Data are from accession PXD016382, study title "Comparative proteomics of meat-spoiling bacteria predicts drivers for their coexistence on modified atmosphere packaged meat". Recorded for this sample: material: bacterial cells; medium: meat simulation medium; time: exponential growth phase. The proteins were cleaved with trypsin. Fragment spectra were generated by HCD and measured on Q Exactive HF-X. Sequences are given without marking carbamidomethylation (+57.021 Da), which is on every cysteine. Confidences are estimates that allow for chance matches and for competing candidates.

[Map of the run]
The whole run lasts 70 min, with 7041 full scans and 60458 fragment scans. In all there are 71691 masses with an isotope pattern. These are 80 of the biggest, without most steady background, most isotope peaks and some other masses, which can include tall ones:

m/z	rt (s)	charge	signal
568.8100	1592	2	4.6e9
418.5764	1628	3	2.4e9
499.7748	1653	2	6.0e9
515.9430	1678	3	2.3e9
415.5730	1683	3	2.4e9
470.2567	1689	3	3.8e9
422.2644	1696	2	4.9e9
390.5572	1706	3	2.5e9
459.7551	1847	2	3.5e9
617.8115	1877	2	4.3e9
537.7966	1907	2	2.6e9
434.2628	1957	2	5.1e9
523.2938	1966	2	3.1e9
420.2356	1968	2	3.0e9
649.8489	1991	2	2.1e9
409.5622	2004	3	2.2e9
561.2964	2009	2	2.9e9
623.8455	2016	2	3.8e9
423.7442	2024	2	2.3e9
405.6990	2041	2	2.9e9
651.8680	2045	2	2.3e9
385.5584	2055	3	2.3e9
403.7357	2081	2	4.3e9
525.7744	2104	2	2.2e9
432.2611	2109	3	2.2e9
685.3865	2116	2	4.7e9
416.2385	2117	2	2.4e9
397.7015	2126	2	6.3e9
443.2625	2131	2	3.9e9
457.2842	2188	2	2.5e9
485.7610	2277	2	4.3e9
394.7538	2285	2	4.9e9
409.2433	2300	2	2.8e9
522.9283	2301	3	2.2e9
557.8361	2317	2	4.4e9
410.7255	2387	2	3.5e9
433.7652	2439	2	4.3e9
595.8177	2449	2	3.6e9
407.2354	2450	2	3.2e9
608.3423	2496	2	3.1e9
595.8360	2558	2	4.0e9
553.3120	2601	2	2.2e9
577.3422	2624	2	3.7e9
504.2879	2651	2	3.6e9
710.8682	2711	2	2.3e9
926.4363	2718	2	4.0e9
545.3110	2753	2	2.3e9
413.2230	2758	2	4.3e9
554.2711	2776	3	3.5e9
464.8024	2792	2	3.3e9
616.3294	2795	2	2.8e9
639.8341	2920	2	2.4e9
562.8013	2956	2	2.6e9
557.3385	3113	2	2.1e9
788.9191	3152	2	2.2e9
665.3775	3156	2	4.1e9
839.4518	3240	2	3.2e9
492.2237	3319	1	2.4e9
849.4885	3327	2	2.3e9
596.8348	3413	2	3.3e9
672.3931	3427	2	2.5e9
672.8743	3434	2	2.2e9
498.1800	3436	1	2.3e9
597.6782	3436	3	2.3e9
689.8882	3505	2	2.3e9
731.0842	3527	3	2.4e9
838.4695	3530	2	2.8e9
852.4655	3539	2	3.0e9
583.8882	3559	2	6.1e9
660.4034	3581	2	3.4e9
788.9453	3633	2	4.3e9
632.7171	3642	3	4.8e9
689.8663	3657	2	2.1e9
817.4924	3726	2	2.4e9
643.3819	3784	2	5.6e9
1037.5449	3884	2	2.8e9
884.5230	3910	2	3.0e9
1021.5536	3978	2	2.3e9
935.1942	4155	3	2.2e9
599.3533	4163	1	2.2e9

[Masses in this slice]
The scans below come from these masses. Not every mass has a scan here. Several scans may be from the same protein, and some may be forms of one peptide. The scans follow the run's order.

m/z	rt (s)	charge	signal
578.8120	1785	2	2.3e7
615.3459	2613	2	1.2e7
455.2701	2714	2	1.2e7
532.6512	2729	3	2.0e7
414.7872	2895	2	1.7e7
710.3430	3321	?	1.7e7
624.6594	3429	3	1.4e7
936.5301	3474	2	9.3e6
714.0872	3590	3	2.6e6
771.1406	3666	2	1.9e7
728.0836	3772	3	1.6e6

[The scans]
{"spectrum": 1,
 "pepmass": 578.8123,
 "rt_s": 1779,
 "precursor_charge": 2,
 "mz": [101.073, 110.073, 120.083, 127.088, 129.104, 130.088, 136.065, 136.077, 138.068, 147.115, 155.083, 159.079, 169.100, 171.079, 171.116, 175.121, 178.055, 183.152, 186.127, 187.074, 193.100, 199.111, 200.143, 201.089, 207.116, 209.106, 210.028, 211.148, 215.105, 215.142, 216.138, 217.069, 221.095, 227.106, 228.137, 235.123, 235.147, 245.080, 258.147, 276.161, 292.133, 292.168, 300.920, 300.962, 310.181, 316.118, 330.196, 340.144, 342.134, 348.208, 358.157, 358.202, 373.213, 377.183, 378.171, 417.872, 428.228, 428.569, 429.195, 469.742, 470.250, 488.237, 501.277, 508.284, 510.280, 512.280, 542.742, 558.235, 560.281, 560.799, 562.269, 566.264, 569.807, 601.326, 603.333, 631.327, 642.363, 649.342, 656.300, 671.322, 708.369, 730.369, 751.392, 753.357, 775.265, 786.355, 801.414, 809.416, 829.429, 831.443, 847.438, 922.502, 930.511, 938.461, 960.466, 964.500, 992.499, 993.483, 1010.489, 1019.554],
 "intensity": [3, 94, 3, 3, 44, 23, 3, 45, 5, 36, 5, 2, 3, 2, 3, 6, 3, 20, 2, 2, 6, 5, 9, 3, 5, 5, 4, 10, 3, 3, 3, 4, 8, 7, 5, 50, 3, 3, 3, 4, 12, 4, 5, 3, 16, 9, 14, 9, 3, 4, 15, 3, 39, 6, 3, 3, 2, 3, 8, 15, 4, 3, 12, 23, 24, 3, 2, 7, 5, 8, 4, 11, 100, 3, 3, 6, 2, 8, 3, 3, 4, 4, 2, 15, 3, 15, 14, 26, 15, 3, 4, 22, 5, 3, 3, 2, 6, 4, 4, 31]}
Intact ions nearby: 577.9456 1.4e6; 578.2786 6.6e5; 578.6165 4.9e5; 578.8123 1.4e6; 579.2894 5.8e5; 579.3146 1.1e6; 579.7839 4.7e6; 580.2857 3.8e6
Ion assignments: 110.07 [Imm-H], 129.10 [y1-H2O], 130.09 [y1-NH3], 136.08 [Imm-Y], 147.12 [y1], 169.10 [int(AP)], 171.12 [int(PT-CO)], 183.15 [int(PL-CO)], 199.11 [int(PT)], 201.09 [int(EA)], 211.15 [int(PL)], 215.14 [int(LT)], 235.12 [b2], 292.17 [y2-H2O], 310.18 [y2], 330.20 [b3-H2O], 348.21 [b3], 501.28 [y9-H2O++], 508.28 [y4], 510.28 [y9++], 512.28 [int(PLTEA)], 569.81 [parent-H2O++], 631.33 [b6-H2O], 649.34 [b6], 708.37 [y6], 809.42 [y7], 829.43 [b8-H2O], 847.44 [b8], 922.50 [y8], 992.50 [b9-H2O], 1019.55 [y9]
Leading candidate: HPLTEAPTYK (prob. 99%)
Probable co-eluting peptide: GYHAEIDPEK [z=2] - 221.10 [b2], 276.16 [y2], 358.16 [b3], 373.21 [y3], 429.20 [b4], 558.24 [b5], 601.33 [y5], 671.32 [b6], 730.37 [y6], 786.36 [b7], 801.41 [y7]

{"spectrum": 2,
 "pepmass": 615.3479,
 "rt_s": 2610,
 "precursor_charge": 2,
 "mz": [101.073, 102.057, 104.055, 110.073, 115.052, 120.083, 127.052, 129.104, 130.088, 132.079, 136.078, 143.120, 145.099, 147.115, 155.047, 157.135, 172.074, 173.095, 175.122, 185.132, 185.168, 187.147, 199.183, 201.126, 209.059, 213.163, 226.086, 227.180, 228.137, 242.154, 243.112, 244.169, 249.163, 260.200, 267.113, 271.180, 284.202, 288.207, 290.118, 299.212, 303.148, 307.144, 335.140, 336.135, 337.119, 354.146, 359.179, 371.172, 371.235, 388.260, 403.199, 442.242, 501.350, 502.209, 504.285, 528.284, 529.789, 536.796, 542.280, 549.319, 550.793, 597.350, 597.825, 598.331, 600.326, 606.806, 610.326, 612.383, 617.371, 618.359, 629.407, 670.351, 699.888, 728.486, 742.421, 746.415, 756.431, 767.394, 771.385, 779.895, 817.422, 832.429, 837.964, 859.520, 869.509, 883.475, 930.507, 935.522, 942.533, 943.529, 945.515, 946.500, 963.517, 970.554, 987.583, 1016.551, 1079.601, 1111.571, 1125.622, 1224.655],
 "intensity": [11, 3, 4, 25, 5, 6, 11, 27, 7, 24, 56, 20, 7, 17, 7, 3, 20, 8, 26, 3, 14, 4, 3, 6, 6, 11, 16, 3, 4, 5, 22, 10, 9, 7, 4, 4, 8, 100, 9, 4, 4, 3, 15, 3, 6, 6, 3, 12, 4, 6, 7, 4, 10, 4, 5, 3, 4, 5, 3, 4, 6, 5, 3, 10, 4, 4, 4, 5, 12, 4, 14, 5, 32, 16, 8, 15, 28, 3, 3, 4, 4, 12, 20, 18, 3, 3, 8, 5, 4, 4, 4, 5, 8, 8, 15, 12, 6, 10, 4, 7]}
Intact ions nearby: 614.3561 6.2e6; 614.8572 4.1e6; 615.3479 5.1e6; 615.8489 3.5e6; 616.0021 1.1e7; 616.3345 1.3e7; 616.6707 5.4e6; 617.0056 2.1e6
Ion assignments: 101.07 [Imm-Q], 104.06 [Imm-M], 129.10 [y1-H2O], 130.09 [y1-NH3], 147.12 [y1], 226.09 [b2-NH3], 243.11 [b2], 260.20 [y2], 354.15 [b3-NH3], 371.17 [b3], 371.24 [y3-NH3], 388.26 [y3], 501.35 [y4], 612.38 [y5-NH3], 629.41 [y5], 859.52 [y7], 970.55 [y8-NH3], 987.58 [y8]
Leading candidate: NQQMVQLQIK (prob. 99%)
Probable co-eluting peptide: GNYIYRPVHELTDIR [z=3] - 172.07 [b2], 175.12 [y1], 288.21 [y2], 335.14 [b3], 504.29 [y4], 617.37 [y5], 746.42 [y6], 767.39 [b6], 883.48 [y7], 963.52 [b8], 1079.60 [y9]

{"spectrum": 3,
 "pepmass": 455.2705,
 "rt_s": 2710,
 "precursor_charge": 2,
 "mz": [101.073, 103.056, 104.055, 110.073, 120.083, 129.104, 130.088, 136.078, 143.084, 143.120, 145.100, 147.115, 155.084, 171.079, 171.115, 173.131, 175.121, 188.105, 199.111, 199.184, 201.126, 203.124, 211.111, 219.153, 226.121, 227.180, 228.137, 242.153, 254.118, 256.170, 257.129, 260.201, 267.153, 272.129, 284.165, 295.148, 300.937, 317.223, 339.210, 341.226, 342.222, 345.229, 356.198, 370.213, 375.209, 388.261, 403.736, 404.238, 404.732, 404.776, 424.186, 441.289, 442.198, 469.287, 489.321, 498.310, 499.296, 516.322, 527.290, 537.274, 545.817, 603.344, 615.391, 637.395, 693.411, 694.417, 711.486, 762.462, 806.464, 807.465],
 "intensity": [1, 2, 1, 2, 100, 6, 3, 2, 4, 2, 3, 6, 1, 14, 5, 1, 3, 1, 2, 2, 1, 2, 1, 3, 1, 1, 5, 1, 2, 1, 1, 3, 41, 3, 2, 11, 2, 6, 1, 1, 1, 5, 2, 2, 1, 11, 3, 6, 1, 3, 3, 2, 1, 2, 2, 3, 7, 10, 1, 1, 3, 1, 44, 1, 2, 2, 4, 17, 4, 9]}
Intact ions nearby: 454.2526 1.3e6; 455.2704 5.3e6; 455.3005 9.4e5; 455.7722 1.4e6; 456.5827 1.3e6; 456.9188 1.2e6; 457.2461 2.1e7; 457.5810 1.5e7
Ion assignments: 101.07 [Imm-Q], 120.08 [Imm-F], 129.10 [y1-H2O], 130.09 [y1-NH3], 143.12 [int(GL-CO)], 147.12 [y1], 171.12 [int(GL)], 228.14 [int(VQ)], 242.15 [int(AGL)], 257.13 [int(QAG)], 260.20 [y2], 267.15 [a2], 295.15 [b2], 317.22 [y3], 356.20 [int(VQAG)], 370.21 [int(QAGL)], 375.21 [int(FVQ)], 388.26 [y4], 499.30 [y5-NH3], 516.32 [y5], 615.39 [y6], 762.46 [y7]
Leading candidate: FFVQAGLK (prob. 99%)

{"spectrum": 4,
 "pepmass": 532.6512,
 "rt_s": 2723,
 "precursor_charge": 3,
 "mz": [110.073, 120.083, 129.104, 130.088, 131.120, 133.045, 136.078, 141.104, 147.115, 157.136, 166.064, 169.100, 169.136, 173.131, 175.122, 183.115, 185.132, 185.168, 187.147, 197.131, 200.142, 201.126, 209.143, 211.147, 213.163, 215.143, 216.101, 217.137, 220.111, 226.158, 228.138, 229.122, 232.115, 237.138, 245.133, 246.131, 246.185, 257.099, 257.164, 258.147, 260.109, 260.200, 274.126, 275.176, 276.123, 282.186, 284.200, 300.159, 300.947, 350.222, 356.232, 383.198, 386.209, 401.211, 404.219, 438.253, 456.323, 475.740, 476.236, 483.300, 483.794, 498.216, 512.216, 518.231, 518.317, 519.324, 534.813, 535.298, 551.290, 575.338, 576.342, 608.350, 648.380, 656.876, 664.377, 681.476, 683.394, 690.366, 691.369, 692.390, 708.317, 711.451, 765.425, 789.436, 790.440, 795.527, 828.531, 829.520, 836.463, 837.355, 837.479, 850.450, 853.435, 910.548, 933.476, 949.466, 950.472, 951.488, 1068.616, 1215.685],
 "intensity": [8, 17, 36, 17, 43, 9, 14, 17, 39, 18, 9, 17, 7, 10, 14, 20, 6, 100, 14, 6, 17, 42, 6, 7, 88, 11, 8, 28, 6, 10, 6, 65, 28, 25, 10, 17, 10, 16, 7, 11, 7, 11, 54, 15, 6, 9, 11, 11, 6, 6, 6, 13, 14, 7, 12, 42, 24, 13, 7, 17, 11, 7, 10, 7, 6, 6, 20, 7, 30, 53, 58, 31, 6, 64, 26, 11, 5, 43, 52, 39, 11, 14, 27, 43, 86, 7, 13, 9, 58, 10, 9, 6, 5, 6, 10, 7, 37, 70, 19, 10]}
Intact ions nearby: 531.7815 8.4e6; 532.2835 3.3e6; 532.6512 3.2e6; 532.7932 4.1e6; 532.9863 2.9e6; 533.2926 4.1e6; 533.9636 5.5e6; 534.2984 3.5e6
Ion assignments: 120.08 [Imm-F], 129.10 [y1-H2O], 130.09 [y1-NH3], 147.12 [y1], 185.17 [a2], 213.16 [b2], 246.19 [y2], 282.19 [int(LAP)], 284.20 [b3], 438.25 [y12+++], 456.32 [y4], 518.23 [int(PFGTD)], 534.81 [y10++], 608.35 [y11++], 656.88 [y12++], 681.48 [y6], 683.39 [y13-H2O++], 692.39 [y13++], 795.53 [y7], 910.55 [y8], 1068.62 [y10], 1215.69 [y11]
Leading candidate: VLAPFGTDNPKPLVK (prob. 99%)
Probable co-eluting peptide: IDATLFEQK [z=2] - 229.12 [b2], 275.18 [y2], 300.16 [b3], 401.21 [b4], 404.22 [y3], 551.29 [y4], 664.38 [y5], 765.43 [y6], 836.46 [y7], 951.49 [y8]

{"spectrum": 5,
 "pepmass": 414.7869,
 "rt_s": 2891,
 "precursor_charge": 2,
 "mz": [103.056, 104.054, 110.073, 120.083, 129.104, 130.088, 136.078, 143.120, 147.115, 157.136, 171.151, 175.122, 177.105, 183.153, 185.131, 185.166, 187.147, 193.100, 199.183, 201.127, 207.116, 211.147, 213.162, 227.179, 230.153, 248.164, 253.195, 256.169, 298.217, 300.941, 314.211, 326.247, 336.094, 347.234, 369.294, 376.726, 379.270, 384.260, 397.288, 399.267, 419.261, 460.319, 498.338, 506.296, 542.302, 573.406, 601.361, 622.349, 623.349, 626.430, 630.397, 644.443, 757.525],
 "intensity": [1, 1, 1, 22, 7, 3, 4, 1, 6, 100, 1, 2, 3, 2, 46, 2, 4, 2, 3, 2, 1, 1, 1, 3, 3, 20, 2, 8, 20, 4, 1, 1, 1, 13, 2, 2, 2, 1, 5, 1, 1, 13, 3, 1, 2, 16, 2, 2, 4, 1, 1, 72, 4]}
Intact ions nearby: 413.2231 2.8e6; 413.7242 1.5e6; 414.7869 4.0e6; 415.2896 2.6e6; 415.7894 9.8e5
Ion assignments: 129.10 [y1-H2O], 130.09 [y1-NH3], 147.12 [y1], 157.14 [a2], 185.13 [b2], 185.17 [int(LV-CO)], 199.18 [int(LL-CO)], 201.13 [int(VT)], 213.16 [int(LV)], 227.18 [int(LL)], 230.15 [y2-H2O], 248.16 [y2], 256.17 [b3], 298.22 [int(LAL)], 314.21 [y6-NH3++], 326.25 [int(LLV)], 347.23 [y3], 379.27 [y7++], 397.29 [int(ALLV)], 460.32 [y4], 573.41 [y5], 626.43 [y6-H2O], 644.44 [y6], 757.53 [y7]
Leading candidate: ALALLVTK (prob. 99%)

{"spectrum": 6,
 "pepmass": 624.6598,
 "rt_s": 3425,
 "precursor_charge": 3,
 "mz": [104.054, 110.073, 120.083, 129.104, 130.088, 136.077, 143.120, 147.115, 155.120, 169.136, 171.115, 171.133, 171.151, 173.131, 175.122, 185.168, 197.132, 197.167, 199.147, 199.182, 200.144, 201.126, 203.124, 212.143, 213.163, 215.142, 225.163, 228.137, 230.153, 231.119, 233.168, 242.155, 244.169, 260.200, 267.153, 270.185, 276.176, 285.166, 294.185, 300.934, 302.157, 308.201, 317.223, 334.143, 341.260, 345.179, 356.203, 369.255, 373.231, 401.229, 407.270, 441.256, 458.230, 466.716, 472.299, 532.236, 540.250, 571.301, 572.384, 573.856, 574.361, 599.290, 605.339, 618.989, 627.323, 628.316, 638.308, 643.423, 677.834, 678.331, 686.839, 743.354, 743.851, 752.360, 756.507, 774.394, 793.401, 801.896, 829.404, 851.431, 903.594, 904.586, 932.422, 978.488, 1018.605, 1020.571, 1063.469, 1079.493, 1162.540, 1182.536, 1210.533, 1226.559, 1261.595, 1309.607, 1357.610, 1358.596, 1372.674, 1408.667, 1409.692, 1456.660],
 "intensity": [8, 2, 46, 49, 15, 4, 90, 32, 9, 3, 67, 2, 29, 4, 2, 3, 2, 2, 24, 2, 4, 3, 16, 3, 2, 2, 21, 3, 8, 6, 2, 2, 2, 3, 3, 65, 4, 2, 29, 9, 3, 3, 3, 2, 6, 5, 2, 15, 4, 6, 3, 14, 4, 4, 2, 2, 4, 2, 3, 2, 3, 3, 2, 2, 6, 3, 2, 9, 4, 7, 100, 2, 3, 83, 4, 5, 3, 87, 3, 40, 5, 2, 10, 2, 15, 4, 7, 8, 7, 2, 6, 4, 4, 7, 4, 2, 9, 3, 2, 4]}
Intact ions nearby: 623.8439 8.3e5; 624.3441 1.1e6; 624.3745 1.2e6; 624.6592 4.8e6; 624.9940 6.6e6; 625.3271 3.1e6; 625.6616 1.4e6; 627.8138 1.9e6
Ion assignments: 104.05 [Imm-M], 120.08 [Imm-F], 129.10 [y1-H2O], 130.09 [y1-NH3], 143.12 [a2], 147.12 [y1], 171.12 [b2], 171.15 [int(VV-CO)], 185.17 [int(LV-CO)], 199.15 [int(VV)], 203.12 [int(VM-CO)], 213.16 [int(LV)], 231.12 [int(VM)], 270.19 [b3], 276.18 [y2-H2O], 294.19 [y2], 334.14 [int(EFG)], 341.26 [a4], 369.26 [b4], 441.26 [y3], 599.29 [int(PSREE)], 618.99 [parent-NH3+++], 627.32 [y5], 638.31 [y10++], 677.83 [y11-H2O++], 678.33 [y11-NH3++], 686.84 [y11++], 743.35 [y12-H2O++], 743.85 [y12-NH3++], 752.36 [y12++], 774.39 [y6], 801.90 [y13++], 851.43 [y14++], 1372.67 [y11]
Leading candidate: GLVVMPSREEFGEFFK (prob. 99%)

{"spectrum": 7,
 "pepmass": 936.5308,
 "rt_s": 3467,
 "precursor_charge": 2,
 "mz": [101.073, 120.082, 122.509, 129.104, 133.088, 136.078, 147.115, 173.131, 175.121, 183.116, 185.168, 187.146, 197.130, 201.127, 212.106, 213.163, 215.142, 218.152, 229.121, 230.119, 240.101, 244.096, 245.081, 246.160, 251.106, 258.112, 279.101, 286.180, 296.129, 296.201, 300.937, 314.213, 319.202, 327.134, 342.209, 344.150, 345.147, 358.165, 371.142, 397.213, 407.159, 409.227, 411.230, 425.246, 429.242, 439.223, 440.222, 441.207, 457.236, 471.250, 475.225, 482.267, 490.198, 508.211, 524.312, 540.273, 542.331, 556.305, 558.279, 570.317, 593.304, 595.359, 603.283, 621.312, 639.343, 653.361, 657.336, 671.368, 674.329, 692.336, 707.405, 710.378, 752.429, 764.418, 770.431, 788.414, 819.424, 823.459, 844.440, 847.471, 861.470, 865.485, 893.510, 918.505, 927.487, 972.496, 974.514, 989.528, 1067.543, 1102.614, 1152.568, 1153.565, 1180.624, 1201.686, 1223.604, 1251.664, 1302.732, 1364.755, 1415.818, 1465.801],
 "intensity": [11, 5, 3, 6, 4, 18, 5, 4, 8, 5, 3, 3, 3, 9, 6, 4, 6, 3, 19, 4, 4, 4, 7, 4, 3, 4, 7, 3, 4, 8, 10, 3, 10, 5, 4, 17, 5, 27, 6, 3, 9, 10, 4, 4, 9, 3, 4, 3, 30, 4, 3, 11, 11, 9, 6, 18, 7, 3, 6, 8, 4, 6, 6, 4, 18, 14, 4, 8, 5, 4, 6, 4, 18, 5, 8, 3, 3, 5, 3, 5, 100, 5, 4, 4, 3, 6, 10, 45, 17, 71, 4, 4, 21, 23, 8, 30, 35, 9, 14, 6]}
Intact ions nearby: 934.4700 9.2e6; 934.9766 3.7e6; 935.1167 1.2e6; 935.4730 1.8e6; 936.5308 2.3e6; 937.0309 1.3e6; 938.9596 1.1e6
Ion assignments: 101.07 [Imm-Q], 136.08 [Imm-Y], 175.12 [y1], 185.17 [int(VL-CO)], 187.15 [int(LT-CO)], 197.13 [int(LT-H2O)], 201.13 [a2], 213.16 [int(VL)], 215.14 [int(LT)], 229.12 [b2], 245.08 [int(DE)], 246.16 [y2], 296.20 [int(VLT-H2O)], 314.21 [int(VLT)], 342.21 [int(EVL)], 344.15 [int(DEV)], 358.17 [b3], 409.23 [y3], 429.24 [a4], 439.22 [b4-H2O], 457.24 [b4], 570.32 [b5], 653.36 [b6-H2O], 671.37 [b6], 752.43 [b7-H2O], 764.42 [y6], 844.44 [y7-NH3], 861.47 [y7], 972.50 [y8-NH3], 989.53 [y8], 1102.61 [y9], 1201.69 [y10], 1302.73 [y11], 1415.82 [y12]
Leading candidate: LDEVLTVLQPQNIYAR (prob. 99%)

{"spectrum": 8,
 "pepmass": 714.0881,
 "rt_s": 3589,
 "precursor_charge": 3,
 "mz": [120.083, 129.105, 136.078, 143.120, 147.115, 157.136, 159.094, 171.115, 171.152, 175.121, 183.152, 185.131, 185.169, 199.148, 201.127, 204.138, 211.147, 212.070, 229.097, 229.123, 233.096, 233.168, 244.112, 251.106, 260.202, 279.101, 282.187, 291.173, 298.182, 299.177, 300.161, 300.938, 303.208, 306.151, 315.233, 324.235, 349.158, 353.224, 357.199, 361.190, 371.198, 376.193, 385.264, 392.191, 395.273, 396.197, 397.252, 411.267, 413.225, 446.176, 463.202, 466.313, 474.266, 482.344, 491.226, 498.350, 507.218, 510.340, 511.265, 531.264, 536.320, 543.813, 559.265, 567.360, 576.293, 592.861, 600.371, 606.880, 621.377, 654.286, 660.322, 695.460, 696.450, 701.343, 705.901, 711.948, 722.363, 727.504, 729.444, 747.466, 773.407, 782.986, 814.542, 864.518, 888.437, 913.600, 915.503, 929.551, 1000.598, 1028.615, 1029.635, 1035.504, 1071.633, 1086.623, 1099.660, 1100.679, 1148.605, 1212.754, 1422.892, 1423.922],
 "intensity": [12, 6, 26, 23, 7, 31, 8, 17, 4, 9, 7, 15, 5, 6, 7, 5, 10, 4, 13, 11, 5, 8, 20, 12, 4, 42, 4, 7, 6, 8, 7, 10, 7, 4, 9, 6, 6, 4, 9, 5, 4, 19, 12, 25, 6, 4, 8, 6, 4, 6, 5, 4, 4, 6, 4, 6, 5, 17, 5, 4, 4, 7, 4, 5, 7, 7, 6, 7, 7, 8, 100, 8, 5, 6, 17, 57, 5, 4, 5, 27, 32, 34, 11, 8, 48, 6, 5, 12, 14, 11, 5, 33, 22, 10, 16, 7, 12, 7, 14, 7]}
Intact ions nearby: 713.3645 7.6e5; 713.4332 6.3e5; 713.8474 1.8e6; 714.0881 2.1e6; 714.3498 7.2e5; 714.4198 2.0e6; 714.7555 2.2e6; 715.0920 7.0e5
Ion assignments: 136.08 [Imm-Y], 157.14 [a2], 175.12 [y1], 185.13 [b2], 282.19 [int(APL)], 299.18 [b3], 300.16 [int(LAD)], 306.15 [int(YAA)], 324.24 [int(PLL)], 349.16 [int(NYA)], 353.22 [int(AAPL)], 385.26 [y3], 395.27 [int(APLL)], 396.20 [b4-NH3], 413.23 [b4], 463.20 [int(NNYA)], 498.35 [y4], 559.27 [b5-NH3], 576.29 [b5], 606.88 [y11++], 701.34 [b7-NH3], 711.95 [y13++], 727.50 [y6], 747.47 [y14++], 782.99 [y15++], 864.52 [y16++], 913.60 [y8], 1028.62 [y9], 1099.66 [y10], 1212.75 [y11], 1422.89 [y13]
Leading candidate: AINNYAAPLLADVSTKLPLR (prob. 99%)
Probable co-eluting peptide: YDLFDLPMAGER [z=2] - 279.10 [b2], 361.19 [y3], 654.29 [b5], 660.32 [y6], 773.41 [y7], 888.44 [y8], 1035.50 [y9]

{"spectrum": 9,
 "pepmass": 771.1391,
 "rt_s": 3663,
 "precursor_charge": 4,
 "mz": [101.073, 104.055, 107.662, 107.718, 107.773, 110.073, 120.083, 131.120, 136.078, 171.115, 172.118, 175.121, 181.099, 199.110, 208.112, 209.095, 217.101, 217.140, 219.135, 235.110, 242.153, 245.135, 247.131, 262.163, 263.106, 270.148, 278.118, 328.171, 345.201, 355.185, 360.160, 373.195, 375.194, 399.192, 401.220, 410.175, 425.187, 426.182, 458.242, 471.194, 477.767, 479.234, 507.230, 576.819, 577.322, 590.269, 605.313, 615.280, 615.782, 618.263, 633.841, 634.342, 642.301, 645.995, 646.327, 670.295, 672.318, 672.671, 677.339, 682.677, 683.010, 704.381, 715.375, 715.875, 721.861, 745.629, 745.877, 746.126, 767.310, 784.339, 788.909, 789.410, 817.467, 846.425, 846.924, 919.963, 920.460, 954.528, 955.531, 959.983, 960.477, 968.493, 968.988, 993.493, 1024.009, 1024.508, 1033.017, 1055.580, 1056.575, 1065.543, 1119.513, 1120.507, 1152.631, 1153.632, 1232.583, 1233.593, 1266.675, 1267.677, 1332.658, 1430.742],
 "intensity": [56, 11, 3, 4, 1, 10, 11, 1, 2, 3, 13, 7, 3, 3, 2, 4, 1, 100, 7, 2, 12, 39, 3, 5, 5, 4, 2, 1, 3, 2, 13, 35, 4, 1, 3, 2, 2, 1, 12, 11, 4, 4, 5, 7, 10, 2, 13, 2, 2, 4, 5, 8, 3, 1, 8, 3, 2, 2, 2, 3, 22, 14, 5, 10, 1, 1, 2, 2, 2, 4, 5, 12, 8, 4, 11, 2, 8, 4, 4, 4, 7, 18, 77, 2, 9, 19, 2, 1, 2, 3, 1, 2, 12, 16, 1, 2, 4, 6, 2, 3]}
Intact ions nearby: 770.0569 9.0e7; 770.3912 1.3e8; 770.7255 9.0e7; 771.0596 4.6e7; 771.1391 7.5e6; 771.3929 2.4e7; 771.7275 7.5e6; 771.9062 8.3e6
Ion assignments: no assignments
Leading candidate: not identified

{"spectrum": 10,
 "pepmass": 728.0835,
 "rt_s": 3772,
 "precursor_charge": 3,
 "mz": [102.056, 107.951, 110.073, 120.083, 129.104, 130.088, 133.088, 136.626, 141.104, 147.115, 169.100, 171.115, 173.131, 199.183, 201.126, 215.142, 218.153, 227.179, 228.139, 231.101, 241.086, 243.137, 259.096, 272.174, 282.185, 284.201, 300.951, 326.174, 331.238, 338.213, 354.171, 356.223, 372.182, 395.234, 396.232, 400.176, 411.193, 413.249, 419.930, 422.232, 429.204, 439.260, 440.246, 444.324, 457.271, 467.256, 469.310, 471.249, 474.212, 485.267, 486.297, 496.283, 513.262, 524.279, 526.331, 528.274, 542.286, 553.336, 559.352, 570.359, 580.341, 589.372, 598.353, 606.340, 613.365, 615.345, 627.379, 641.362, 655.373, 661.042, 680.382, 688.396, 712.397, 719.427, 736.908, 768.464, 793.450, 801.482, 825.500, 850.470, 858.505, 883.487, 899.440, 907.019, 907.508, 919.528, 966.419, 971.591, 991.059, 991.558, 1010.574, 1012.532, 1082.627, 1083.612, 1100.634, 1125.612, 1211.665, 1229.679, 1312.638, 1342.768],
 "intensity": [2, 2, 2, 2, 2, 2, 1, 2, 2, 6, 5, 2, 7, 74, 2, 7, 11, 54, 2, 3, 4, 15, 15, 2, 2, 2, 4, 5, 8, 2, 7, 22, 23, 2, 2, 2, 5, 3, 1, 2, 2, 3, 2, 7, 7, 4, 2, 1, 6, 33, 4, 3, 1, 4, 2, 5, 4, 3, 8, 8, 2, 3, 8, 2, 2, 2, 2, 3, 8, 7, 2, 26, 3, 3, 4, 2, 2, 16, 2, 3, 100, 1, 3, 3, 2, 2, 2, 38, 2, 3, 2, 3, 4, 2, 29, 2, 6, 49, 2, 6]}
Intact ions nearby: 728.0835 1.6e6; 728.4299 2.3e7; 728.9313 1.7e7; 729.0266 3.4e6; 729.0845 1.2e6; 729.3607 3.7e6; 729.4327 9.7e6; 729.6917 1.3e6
Ion assignments: 110.07 [Imm-H], 173.13 [a2], 201.13 [b2], 413.25 [y7++], 553.34 [y10-H2O++], 589.37 [y5], 655.37 [y12++], 661.04 [y18+++], 736.91 [y13++], 793.45 [y14++], 825.50 [y7], 850.47 [y15++], 907.02 [y16++], 991.06 [y18++], 991.56 [y18++ iso1], 1010.57 [y9]
Leading candidate: SIPALNLYDALNAHVSLITR at M+1 (prob. 70%)

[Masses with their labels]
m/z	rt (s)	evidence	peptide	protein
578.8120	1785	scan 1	HPLTEAPTYK	recJ
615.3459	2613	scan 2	NQQMVQLQIK	recJ
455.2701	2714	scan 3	FFVQAGLK	recJ
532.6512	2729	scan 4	VLAPFGTDNPKPLVK	recJ
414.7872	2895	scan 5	ALALLVTK	recJ
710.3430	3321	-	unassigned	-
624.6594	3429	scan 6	GLVVMPSREEFGEFFK	recJ
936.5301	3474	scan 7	LDEVLTVLQPQNIYAR	recJ
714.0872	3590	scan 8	AINNYAAPLLADVSTKLPLR	recJ
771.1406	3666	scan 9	unassigned	-
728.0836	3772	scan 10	SIPALNLYDALNAHVSLITR at M+1 (uncertain)	recJ, if the peptide is right

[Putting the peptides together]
- Scans 1, 2, 3, 4, 5, 6, 7 and 8: 8 peptides of Single-stranded-DNA-specific exonuclease RecJ (recJ, A0A291KE20). These scans cover residues 242-249, 298-305, 435-454, 474-488, 551-560, 640-655, 663-678 and 735-744 of its 773 residues. Scan 10 may belong here too.